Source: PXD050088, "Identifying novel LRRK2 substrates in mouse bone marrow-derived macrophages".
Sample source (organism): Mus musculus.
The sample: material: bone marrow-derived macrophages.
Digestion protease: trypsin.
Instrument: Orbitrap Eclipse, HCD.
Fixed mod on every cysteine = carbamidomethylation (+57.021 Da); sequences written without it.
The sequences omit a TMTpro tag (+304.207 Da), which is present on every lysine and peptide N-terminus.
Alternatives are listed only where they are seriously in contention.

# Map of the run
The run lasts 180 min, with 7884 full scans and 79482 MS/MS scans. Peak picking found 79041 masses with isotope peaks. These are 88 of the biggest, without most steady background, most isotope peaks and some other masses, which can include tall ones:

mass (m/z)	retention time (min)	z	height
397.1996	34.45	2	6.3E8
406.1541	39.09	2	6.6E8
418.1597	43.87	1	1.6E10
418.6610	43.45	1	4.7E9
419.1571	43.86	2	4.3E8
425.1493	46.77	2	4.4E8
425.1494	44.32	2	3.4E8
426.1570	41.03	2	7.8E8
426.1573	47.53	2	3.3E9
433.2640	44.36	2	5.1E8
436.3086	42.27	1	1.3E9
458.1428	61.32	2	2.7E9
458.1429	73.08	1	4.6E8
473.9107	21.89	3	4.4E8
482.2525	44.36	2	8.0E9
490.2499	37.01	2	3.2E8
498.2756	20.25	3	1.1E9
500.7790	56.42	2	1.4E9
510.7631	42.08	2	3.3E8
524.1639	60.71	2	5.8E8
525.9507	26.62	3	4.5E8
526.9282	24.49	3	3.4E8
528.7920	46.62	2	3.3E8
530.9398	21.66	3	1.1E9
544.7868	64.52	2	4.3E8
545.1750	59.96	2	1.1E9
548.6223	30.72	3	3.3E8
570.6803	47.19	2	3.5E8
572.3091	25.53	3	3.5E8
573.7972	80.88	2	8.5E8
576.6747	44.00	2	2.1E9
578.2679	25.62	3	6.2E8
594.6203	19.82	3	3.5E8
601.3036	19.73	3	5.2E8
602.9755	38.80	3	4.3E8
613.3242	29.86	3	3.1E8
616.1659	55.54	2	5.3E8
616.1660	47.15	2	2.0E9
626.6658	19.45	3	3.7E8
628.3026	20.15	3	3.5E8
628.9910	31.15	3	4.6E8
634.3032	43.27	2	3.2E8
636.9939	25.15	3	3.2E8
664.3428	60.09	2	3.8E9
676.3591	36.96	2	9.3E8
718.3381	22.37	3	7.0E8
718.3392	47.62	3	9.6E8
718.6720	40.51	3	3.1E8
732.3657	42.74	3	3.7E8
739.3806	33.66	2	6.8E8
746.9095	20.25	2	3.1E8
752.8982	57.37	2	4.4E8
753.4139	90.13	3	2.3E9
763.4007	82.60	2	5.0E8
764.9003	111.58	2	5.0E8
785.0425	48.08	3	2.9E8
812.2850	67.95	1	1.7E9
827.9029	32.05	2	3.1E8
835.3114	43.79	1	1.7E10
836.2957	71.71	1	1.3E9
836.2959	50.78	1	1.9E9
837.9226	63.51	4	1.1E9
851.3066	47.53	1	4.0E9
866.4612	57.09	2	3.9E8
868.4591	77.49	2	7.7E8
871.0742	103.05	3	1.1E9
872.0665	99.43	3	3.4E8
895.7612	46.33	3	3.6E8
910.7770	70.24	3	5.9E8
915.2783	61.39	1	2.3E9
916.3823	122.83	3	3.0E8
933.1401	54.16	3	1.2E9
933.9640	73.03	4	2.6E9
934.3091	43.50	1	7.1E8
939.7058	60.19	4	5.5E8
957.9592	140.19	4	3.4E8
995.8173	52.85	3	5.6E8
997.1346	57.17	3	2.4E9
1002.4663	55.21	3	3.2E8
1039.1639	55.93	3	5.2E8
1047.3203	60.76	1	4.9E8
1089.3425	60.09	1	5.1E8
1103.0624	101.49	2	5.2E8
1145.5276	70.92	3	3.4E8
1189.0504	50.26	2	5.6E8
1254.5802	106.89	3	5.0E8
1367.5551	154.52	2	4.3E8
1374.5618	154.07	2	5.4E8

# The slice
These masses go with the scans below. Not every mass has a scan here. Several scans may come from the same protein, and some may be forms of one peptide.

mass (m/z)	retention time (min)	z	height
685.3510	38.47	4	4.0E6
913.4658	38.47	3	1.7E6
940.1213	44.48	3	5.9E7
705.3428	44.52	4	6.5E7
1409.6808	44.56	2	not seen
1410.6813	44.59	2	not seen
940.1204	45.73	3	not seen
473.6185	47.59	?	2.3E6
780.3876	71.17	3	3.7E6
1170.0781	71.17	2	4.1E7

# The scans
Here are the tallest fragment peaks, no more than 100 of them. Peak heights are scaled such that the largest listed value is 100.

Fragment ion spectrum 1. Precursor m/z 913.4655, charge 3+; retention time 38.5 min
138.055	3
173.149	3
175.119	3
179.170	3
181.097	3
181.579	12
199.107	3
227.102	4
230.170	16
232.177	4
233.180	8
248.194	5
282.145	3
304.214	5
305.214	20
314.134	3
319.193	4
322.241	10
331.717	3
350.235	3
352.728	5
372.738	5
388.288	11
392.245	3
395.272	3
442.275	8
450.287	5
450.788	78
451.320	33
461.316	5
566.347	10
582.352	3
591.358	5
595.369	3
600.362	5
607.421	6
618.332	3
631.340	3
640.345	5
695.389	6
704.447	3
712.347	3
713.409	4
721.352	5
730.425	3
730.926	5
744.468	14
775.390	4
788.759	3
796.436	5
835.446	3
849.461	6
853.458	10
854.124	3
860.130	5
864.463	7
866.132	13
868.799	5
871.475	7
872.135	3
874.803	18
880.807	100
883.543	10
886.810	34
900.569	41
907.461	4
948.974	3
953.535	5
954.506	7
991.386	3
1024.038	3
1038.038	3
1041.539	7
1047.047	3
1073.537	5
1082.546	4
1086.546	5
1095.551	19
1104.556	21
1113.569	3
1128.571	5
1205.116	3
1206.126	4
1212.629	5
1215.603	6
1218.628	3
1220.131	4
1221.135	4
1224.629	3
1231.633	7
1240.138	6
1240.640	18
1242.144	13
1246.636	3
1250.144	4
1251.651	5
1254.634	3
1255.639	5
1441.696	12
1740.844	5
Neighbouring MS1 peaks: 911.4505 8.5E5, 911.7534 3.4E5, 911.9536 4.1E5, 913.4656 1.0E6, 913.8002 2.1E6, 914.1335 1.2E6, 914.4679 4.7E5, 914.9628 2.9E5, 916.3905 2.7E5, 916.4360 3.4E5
Marked peaks:
- internal PT-H2O, 181.097
- internal PT, 199.107
- internal PE, 227.102
- whole tag, 305.214
- internal PES, 314.134
- b3^2, 352.728
- b5-H3PO4^2, 450.788
- y1, 451.320
- b1, 461.316
- y2, 566.347
- b8-H3PO4^2, 600.362
- b8-H2O^2, 640.345
- y3, 695.389
- b3, 704.447
- y11-H2O^2, 712.347
- b10-H3PO4^2, 713.409
- y11^2, 721.352
- y4, 796.436
- y5-H2O, 835.446
- y5, 853.458
- parent-H3PO4^3, 880.807
- b5-H3PO4, 900.569
- parent-H2O^3, 907.461
- y6, 954.506
- b17-H3PO4^2, 1038.038
- y7, 1041.539
- b18-H3PO4^2, 1095.551
- y8, 1128.571
- y9, 1215.603
- y11, 1441.696
- y14, 1740.844
Proposed peptide: RSRLT[Phospho]PTTPESSSTGTEDK 99%

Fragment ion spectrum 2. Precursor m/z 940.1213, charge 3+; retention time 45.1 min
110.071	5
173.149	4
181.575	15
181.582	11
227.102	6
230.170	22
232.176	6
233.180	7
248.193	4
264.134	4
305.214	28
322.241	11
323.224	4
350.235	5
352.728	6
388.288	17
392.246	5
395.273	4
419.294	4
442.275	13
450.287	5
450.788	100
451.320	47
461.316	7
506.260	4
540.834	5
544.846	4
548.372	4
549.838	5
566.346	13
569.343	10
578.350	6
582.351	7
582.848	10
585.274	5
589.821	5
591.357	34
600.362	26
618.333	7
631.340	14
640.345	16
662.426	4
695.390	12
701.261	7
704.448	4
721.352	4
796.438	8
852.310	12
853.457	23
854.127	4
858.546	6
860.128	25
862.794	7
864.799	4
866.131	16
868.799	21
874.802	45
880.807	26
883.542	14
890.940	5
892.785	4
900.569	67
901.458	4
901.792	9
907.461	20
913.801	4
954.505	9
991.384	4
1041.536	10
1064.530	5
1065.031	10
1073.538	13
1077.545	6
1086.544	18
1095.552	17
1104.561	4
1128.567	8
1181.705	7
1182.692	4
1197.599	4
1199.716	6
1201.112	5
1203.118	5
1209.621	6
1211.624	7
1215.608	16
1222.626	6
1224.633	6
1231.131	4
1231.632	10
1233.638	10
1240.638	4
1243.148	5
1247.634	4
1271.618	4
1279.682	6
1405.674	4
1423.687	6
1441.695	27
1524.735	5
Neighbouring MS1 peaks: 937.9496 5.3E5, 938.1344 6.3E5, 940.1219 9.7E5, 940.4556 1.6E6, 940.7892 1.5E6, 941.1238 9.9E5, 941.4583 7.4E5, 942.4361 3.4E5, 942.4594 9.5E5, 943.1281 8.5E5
Relative to scan 1, the neutral mass is about 79.97 Da heavier. The peaks in common include that scan's y4, y5, y6, y7, y8, y9, y11 and y11^2.
Marked peaks:
- whole tag, 305.214
- b3^2, 352.728
- b5-H3PO4^2, 450.788
- y1, 451.320
- b1, 461.316
- b7-H3PO4^2, 549.838
- y2, 566.346
- b7-H2O^2, 589.821
- b8-H3PO4^2, 640.345
- y3, 695.390
- b3, 704.448
- y11^2, 721.352
- y4, 796.438
- y5, 853.457
- b5-H3PO4, 900.569
- parent-H3PO4^3, 907.461
- y6, 954.505
- y7, 1041.536
- y8, 1128.567
- y9-H2O, 1197.599
- y9, 1215.608
- b8-H3PO4, 1279.682
- y11-H2O, 1423.687
- y11, 1441.695
- y12-H3PO4, 1524.735
Proposed peptide: RSRLT[Phospho]PTT[Phospho]PESSSTGTEDK 75%; RSRLT[Phospho]PTTPES[Phospho]SSTGTEDK 15%
The peaks do not settle the modification site.

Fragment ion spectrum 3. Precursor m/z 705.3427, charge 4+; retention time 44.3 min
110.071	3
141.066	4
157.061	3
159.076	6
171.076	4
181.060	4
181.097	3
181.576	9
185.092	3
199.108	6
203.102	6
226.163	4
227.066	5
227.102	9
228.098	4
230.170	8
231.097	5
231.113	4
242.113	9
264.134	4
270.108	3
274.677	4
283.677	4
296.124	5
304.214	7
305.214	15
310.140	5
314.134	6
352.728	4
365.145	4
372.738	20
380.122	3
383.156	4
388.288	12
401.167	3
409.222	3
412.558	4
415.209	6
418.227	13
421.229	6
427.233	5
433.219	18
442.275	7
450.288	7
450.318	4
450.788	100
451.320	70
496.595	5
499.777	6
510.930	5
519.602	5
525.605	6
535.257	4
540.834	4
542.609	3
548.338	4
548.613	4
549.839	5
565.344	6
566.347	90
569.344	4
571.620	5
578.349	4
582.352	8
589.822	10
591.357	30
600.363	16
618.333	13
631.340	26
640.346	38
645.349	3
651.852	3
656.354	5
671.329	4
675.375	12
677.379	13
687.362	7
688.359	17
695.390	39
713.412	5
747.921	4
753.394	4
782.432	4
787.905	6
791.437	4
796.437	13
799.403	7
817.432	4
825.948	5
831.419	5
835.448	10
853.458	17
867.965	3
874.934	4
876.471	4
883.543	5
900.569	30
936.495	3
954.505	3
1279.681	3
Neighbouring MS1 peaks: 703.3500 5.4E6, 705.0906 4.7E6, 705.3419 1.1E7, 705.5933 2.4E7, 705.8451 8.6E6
Relative to scan 1, the neutral mass is about 79.97 Da heavier. Recurring here: scan 1's b3^2, y1, y2, y3, y4, y5 and y6.
Marked peaks:
- internal TG-H2O, 141.066
- internal TG, 159.076
- internal PT-H2O, 181.097
- internal PT, 199.108
- internal TE-CO, 203.102
- y1^2, 226.163
- internal PE, 227.102
- internal TE, 231.097
- b2^2, 274.677
- y2^2, 283.677
- internal PES-H2O, 296.124
- whole tag, 305.214
- internal PES, 314.134
- b3^2, 352.728
- internal T[Phospho]PT, 380.122
- internal PESS, 401.167
- y5-H2O^2, 418.227
- y5^2, 427.233
- b5-H3PO4^2, 450.788
- y1, 451.320
- b5^2, 499.777
- b10^3, 535.257
- y2-H2O, 548.338
- b7-H3PO4^2, 549.839
- y2, 566.347
- b7-H2O^2, 589.822
- b8-H3PO4^2, 640.346
- y3-H2O, 677.379
- y3, 695.390
- b10-H3PO4^2, 753.394
- y4, 796.437
- y5-H2O, 835.448
- y5, 853.458
- b5-H3PO4, 900.569
- y6-H2O, 936.495
- y6, 954.505
- b8-H3PO4, 1279.681
Proposed peptide: RSRLT[Phospho]PTT[Phospho]PESSSTGTEDK 60%; RSRLT[Phospho]PT[Phospho]TPESSSTGTEDK 10%; RSRLT[Phospho]PTTPES[Phospho]SSTGTEDK 10%; RSRLT[Phospho]PTTPESSS[Phospho]TGTEDK 5%
The peaks do not settle the modification site.

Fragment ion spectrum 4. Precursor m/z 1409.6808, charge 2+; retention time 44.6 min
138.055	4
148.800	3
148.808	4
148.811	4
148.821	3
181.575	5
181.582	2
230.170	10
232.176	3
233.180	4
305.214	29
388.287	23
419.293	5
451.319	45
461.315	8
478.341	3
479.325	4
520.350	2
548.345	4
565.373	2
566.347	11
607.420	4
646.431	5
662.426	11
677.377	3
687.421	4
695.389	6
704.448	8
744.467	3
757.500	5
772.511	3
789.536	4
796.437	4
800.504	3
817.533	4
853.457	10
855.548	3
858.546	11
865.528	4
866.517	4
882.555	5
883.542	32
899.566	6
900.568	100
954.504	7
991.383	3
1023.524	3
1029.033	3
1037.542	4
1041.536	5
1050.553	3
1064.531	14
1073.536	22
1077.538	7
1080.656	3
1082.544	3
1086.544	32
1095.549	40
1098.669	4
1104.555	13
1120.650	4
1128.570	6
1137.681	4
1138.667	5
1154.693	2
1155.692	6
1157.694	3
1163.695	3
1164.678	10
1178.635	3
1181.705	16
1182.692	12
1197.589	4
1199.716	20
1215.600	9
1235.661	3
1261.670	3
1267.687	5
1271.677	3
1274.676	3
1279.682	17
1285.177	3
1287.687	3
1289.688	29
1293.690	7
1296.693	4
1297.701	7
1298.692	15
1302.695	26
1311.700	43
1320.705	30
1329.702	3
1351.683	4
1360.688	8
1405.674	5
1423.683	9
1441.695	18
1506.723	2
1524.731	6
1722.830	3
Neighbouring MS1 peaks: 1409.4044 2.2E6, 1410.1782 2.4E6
Compared with scan 1, this peptide measures about 79.97 Da heavier. The peaks in common include that scan's y3, y4, y5, y6, y7, y8, y9 and y11.
Marked peaks:
- whole tag, 305.214
- y1, 451.319
- b1, 461.315
- a2, 520.350
- b2, 548.345
- y2, 566.347
- y3-H2O, 677.377
- b3-NH3, 687.421
- y3, 695.389
- b3, 704.448
- a4, 789.536
- y4, 796.437
- b4-NH3, 800.504
- b4, 817.533
- y5, 853.457
- b5-H3PO4, 900.568
- y6, 954.504
- y7-H2O, 1023.524
- y7, 1041.536
- b7-H3PO4, 1098.669
- y8, 1128.570
- b7-H2O, 1178.635
- y9-H2O, 1197.589
- y9, 1215.600
- b8-H3PO4, 1279.682
- parent-H3PO4^2, 1360.688
- y11-H2O, 1423.683
- y11, 1441.695
- y12-H3PO4, 1524.731
- y14-H3PO4, 1722.830
Proposed peptide: RSRLT[Phospho]PTT[Phospho]PESSSTGTEDK 95%

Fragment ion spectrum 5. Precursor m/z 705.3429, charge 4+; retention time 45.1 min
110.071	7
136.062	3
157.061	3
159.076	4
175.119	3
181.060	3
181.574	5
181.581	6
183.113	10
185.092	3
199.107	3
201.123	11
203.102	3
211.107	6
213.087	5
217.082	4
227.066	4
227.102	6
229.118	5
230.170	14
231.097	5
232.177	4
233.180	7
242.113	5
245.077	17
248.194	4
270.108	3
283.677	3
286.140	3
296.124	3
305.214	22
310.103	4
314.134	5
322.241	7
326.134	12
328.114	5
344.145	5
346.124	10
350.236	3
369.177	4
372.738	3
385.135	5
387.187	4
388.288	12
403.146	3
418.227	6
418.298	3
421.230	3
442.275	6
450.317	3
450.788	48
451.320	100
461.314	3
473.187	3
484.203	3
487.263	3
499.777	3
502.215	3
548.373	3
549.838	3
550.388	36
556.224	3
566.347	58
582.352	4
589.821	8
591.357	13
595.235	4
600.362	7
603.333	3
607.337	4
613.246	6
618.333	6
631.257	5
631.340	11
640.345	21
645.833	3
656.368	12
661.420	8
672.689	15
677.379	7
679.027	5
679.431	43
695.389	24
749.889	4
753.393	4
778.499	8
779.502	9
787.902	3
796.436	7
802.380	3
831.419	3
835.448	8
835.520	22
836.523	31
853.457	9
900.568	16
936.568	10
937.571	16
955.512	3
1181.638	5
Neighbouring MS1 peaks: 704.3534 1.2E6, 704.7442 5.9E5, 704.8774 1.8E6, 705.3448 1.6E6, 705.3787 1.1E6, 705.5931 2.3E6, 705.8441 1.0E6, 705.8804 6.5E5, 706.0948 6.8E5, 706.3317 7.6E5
The same neutral mass as scan 4, in a different charge state. The peaks in common include scan 4's b1, y1, y2, y3, y4 and y5.
Marked peaks:
- y2^2, 283.677
- internal PES-H2O, 296.124
- whole tag, 305.214
- internal PES, 314.134
- internal TED-H2O, 328.114
- internal TED, 346.124
- internal GTED, 403.146
- y5-H2O^2, 418.227
- b5-H3PO4^2, 450.788
- y1, 451.320
- b1, 461.314
- b5^2, 499.777
- b7-H3PO4^2, 549.838
- y2, 566.347
- b7-H2O^2, 589.821
- b8-H3PO4^2, 640.345
- y3-H2O, 677.379
- y3, 695.389
- b10-H3PO4^2, 753.393
- y4, 796.436
- b10^2, 802.380
- y5-H2O, 835.448
- y5, 853.457
- b5-H3PO4, 900.568
Proposed peptide: RSRLT[Phospho]PTT[Phospho]PESSSTGTEDK 55%; RSRLT[Phospho]PT[Phospho]TPESSSTGTEDK 20%; RS[Phospho]RLTPTT[Phospho]PESSSTGTEDK 20%; RS[Phospho]RLTPT[Phospho]TPESSSTGTEDK 5%
The peaks do not settle the modification site.

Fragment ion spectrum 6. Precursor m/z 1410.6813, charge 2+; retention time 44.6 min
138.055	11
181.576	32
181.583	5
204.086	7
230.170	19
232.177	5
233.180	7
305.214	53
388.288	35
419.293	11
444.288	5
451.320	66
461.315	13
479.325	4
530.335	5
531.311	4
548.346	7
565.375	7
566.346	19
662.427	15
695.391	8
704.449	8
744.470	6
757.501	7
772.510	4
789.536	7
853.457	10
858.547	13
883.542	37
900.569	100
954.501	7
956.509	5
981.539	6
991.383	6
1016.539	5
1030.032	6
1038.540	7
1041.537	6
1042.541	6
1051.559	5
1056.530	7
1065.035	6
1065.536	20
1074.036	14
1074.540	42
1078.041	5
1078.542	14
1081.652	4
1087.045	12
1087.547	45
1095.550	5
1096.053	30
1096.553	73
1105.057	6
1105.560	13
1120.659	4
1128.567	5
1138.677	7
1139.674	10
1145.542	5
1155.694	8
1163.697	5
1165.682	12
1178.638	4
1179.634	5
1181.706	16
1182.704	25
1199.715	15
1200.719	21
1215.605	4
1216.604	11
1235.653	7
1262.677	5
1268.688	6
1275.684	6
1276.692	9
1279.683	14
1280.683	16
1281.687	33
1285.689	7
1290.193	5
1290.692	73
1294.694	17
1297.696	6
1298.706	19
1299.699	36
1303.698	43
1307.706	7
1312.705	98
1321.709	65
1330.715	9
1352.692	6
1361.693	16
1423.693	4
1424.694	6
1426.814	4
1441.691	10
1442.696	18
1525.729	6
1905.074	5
Marked peaks:
- whole tag, 305.214
- y1, 451.320
- b1, 461.315
- b2-H2O, 530.335
- b2, 548.346
- y2, 566.346
- y3, 695.391
- b3, 704.449
- y5, 853.457
- b5-H3PO4, 900.569
- y6, 954.501
- y7, 1041.537
- y7 isotope, 1042.541
- y8, 1128.567
- b7-H2O, 1178.638
- b7-H2O isotope, 1179.634
- y9, 1215.605
- y9 isotope, 1216.604
- b8-H3PO4, 1279.683
- b8-H3PO4 isotope, 1280.683
- b8-H3PO4 2nd isotope, 1281.687
- y11-H2O, 1423.693
- y11-H2O isotope, 1424.694
- y11, 1441.691
- y11 isotope, 1442.696
Proposed peptide: RSRLT[Phospho]PTT[Phospho]PESSSTGTEDK at M+2 45%; RSRLT[Phospho]PTTPES[Phospho]SSTGTEDK at M+2 30%; RSRLT[Phospho]PT[Phospho]TPESSSTGTEDK at M+2 10%; none of these 15%
The peaks do not settle the modification site.

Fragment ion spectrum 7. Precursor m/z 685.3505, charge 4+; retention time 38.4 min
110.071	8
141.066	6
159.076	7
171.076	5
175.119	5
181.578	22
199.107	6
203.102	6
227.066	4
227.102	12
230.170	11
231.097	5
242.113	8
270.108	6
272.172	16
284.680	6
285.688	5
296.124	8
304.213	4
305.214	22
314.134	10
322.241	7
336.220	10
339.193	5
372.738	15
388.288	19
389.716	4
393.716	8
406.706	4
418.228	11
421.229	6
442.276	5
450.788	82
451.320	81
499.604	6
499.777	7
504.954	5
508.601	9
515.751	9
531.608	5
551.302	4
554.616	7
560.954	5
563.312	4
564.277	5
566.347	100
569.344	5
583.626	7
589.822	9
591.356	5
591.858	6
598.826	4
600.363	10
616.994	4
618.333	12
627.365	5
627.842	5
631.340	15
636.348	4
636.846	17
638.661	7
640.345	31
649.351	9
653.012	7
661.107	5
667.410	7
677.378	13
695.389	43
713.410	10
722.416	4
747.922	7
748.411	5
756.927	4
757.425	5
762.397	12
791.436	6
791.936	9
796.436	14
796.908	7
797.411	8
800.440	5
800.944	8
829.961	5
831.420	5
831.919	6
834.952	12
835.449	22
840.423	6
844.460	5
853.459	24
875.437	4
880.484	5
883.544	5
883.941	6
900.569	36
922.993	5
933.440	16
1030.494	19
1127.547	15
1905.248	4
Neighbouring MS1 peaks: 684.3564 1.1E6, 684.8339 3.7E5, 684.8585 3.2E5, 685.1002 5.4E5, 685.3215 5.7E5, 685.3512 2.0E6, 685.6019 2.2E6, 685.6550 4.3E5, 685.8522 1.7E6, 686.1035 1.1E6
Same neutral mass as scan 1, in a different charge state and at about the same time. Recurring here: scan 1's y1, y2, y3, y4 and y5.
Marked peaks:
- internal TG-H2O, 141.066
- internal TG, 159.076
- internal PT, 199.107
- internal TT, 203.102
- internal PE, 227.102
- internal TE, 231.097
- internal PES-H2O, 296.124
- whole tag, 305.214
- internal PES, 314.134
- y3-H2O^2, 339.193
- y4-H2O^2, 389.716
- y5-H2O^2, 418.228
- b5-H3PO4^2, 450.788
- y1, 451.320
- b5^2, 499.777
- b10^3, 508.601
- y2, 566.347
- b7-H2O^2, 589.822
- b7^2, 598.826
- b8-H3PO4^2, 600.363
- b8-H2O^2, 640.345
- b8^2, 649.351
- y3-H2O, 677.378
- y3, 695.389
- b10-H3PO4^2, 713.410
- b11-H3PO4^2, 756.927
- b11-H3PO4^2 isotope, 757.425
- b10^2, 762.397
- y4, 796.436
- b11-H2O^2, 796.908
- b11-H2O^2 isotope, 797.411
- b12-H3PO4^2, 800.440
- b12-H3PO4^2 isotope, 800.944
- y5-H2O, 835.449
- b12-H2O^2, 840.423
- y5, 853.459
- b13-H2O^2, 883.941
- b5-H3PO4, 900.569
- b15-H3PO4^2, 922.993
Proposed peptide: RSRLT[Phospho]PTTPESSSTGTEDK 80%; RS[Phospho]RLTPTTPESSSTGTEDK 15%
The peaks do not settle the modification site.

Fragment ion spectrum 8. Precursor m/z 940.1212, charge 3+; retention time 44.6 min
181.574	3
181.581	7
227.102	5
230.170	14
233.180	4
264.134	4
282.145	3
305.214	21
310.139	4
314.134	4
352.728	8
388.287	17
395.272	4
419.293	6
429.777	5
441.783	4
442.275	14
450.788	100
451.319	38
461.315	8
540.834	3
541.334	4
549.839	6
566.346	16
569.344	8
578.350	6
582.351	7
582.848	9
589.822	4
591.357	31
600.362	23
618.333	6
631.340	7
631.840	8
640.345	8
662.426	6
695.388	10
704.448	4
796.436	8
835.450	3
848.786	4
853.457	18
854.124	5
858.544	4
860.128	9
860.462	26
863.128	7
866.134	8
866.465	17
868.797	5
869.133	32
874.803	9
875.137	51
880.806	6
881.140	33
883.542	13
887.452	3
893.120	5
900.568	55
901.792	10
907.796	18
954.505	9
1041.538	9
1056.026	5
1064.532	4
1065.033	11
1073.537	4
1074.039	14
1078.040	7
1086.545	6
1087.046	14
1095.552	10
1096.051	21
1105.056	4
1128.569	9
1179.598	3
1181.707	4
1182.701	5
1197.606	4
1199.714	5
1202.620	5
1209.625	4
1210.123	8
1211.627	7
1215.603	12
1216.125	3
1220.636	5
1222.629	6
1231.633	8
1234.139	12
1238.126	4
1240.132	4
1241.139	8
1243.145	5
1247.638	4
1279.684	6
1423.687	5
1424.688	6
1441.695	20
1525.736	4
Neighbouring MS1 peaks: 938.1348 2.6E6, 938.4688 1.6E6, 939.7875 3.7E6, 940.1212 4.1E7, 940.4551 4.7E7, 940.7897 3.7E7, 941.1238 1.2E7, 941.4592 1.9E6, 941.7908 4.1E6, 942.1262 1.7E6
Same neutral mass as scan 4, at another charge and at about the same time. Shared peaks include scan 4's y3, y4, y5, y6, y7, y8, y9 and y11.
Marked peaks:
- whole tag, 305.214
- internal PES, 314.134
- b3^2, 352.728
- b5-H3PO4^2, 450.788
- y1, 451.319
- b1, 461.315
- b7-H3PO4^2, 549.839
- y2, 566.346
- b7-H2O^2, 589.822
- b8-H3PO4^2, 640.345
- y3, 695.388
- b3, 704.448
- y4, 796.436
- y5-H2O, 835.450
- y5, 853.457
- b5-H3PO4, 900.568
- y6, 954.505
- y7, 1041.538
- y8, 1128.569
- y9, 1215.603
- b8-H3PO4, 1279.684
- y11-H2O, 1423.687
- y11-H2O isotope, 1424.688
- y11, 1441.695
Proposed peptide: RSRLT[Phospho]PTT[Phospho]PESSSTGTEDK 65%; RSRLT[Phospho]PTTPES[Phospho]SSTGTEDK 25%
The peaks do not settle the modification site.

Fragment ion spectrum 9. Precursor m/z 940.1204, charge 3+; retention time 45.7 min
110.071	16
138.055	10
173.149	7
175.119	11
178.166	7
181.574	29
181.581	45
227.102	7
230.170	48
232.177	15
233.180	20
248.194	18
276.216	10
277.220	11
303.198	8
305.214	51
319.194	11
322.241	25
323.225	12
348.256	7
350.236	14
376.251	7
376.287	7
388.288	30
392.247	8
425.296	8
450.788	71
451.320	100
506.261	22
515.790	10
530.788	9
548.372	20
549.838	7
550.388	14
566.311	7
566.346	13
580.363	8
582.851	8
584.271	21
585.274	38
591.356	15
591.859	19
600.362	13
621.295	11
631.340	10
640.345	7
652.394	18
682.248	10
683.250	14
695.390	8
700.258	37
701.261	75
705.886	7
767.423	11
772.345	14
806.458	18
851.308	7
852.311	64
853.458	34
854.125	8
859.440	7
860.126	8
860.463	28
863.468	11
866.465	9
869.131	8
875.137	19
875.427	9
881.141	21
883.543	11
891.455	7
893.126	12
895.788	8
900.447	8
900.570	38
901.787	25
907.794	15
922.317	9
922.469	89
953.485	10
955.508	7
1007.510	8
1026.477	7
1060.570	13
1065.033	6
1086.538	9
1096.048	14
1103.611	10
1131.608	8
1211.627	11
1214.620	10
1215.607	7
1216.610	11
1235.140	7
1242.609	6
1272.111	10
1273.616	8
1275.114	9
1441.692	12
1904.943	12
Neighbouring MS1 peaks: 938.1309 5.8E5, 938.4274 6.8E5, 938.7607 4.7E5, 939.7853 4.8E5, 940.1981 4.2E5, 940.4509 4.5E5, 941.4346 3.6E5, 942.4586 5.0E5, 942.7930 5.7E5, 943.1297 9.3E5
The same neutral mass as scan 4, in a different charge state. The peaks in common include that scan's y1, y2, y3, y5, y9 and y11.
Marked peaks:
- whole tag, 305.214
- b5-H3PO4^2, 450.788
- y1, 451.320
- b7-H3PO4^2, 549.838
- y2, 566.346
- b8-H3PO4^2, 640.345
- y3, 695.390
- y5, 853.458
- b5-H3PO4, 900.570
- y9, 1215.607
- y11, 1441.692
Proposed peptide: RSRLT[Phospho]PTT[Phospho]PESSSTGTEDK 75%; RS[Phospho]RLTPTT[Phospho]PESSSTGTEDK 5%; none of these 20%
The peaks do not settle the modification site.

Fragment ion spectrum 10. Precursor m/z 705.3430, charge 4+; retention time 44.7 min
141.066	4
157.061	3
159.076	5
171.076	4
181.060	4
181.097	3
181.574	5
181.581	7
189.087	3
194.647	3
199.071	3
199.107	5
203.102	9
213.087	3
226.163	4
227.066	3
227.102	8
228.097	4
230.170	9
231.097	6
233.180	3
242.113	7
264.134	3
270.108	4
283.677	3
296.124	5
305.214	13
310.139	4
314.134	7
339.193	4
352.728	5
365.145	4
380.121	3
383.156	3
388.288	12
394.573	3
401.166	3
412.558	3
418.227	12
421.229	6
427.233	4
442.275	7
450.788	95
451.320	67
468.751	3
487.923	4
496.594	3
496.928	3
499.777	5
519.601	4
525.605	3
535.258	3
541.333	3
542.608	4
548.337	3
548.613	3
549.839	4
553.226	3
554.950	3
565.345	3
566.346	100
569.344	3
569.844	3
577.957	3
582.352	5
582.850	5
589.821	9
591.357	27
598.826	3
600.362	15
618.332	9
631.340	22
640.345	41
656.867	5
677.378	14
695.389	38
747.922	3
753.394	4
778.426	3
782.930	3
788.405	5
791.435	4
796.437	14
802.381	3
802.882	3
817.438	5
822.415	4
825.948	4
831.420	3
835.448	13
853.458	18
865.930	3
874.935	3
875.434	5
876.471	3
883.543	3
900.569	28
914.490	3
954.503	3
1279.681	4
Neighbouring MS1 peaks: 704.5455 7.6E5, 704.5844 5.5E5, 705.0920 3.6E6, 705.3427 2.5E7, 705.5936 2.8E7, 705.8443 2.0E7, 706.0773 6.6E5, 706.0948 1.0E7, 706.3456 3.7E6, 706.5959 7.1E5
Same neutral mass as scan 4, at another charge and at about the same time. Shared peaks include scan 4's y1, y2, y3, y4, y5 and y6.
Marked peaks:
- internal TG-H2O, 141.066
- internal TG, 159.076
- internal ST-H2O, 171.076
- internal PT-H2O, 181.097
- internal ST, 189.087
- internal PT, 199.107
- internal TE-CO, 203.102
- internal TE-H2O, 213.087
- y1^2, 226.163
- internal PE, 227.102
- internal TE, 231.097
- y2^2, 283.677
- internal PES-H2O, 296.124
- whole tag, 305.214
- internal PES, 314.134
- y3-H2O^2, 339.193
- b3^2, 352.728
- internal T[Phospho]PT, 380.121
- internal PESS, 401.166
- y5-H2O^2, 418.227
- y5^2, 427.233
- b5-H3PO4^2, 450.788
- y1, 451.320
- y6-H2O^2, 468.751
- b5^2, 499.777
- b10^3, 535.258
- y2-H2O, 548.337
- b7-H3PO4^2, 549.839
- y2, 566.346
- b7-H2O^2, 589.821
- b7^2, 598.826
- b8-H3PO4^2, 640.345
- y3-H2O, 677.378
- y3, 695.389
- b10-H3PO4^2, 753.394
- y4-H2O, 778.426
- y4, 796.437
- b10^2, 802.381
- b10^2 isotope, 802.882
- y5-H2O, 835.448
- y5, 853.458
- b5-H3PO4, 900.569
- y6, 954.503
- b8-H3PO4, 1279.681
Proposed peptide: RSRLT[Phospho]PTT[Phospho]PESSSTGTEDK 85%; RS[Phospho]RLTPTT[Phospho]PESSSTGTEDK 5%; RSRLT[Phospho]PT[Phospho]TPESSSTGTEDK 5%
The peaks do not settle the modification site.

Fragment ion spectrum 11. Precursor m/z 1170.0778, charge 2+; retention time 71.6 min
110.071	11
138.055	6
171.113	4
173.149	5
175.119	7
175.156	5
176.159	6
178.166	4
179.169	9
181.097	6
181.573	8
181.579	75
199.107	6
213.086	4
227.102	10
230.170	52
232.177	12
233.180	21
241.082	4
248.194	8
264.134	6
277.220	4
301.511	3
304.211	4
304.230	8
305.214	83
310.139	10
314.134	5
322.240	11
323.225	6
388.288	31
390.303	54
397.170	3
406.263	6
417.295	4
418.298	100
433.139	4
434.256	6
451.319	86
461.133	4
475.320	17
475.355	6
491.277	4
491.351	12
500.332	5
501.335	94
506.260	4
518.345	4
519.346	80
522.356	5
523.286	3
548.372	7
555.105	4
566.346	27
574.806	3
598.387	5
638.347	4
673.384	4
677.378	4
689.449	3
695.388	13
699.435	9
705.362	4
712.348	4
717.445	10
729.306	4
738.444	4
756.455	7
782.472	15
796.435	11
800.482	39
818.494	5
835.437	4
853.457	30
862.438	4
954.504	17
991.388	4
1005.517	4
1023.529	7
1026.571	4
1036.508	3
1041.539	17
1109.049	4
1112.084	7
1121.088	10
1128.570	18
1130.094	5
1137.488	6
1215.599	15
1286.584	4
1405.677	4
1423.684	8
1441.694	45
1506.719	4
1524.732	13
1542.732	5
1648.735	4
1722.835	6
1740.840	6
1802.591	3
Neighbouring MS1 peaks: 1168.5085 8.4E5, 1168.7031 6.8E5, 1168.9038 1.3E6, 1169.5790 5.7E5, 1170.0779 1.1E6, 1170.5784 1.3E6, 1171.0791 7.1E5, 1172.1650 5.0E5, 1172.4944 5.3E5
Compared with scan 1, the neutral mass is about 399.23 Da lighter. Recurring here: that scan's y3, y4, y5, y6, y7, y8, y9 and y11.
Marked peaks:
- internal TP-CO, 171.113
- internal TP-H2O, 181.097
- internal TP, 199.107
- internal PE, 227.102
- whole tag, 305.214
- internal PES, 314.134
- a1, 390.303
- b1, 418.298
- y1, 451.319
- a2, 491.351
- b2-H2O, 501.335
- b2, 519.346
- y2, 566.346
- b3-H2O, 598.387
- y3-H2O, 677.378
- a4, 689.449
- y3, 695.388
- b4-H2O, 699.435
- y11-H2O^2, 712.348
- b4, 717.445
- y4, 796.435
- b5-H3PO4, 800.482
- y5, 853.457
- y6, 954.504
- y7-H2O, 1023.529
- b7-H3PO4, 1026.571
- y7, 1041.539
- parent-H3PO4^2, 1121.088
- y8, 1128.570
- y9, 1215.599
- y11-H2O, 1423.684
- y11, 1441.694
- y12-H3PO4, 1524.732
- y14-H3PO4, 1722.835
Proposed peptide: LTPTT[Phospho]PESSSTGTEDK 98%

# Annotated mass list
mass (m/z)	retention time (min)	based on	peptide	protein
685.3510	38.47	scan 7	RSRLT[Phospho]PTTPESSSTGTEDK (site uncertain)	Sqstm1
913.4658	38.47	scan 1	RSRLT[Phospho]PTTPESSSTGTEDK	Sqstm1
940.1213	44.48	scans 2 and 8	RSRLT[Phospho]PTT[Phospho]PESSSTGTEDK (site uncertain)	Sqstm1
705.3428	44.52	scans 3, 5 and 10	RSRLT[Phospho]PTT[Phospho]PESSSTGTEDK (site uncertain)	Sqstm1
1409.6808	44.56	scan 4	RSRLT[Phospho]PTT[Phospho]PESSSTGTEDK	Sqstm1
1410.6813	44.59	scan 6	RSRLT[Phospho]PTT[Phospho]PESSSTGTEDK at M+2 (site uncertain)	Sqstm1
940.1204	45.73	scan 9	RSRLT[Phospho]PTT[Phospho]PESSSTGTEDK (uncertain)	Sqstm1, if the peptide is right
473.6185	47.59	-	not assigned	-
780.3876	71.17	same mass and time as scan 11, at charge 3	LTPTT[Phospho]PESSSTGTEDK	Sqstm1
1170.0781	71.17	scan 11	LTPTT[Phospho]PESSSTGTEDK	Sqstm1

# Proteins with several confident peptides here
- Scans 1, 2, 3, 4, 5, 6, 7, 8, 10 and 11: 2 peptides of Sequestosome-1 (Sqstm1, Q64337). These scans cover residues 265-283 of its 442 residues. Scan 9 may belong here too.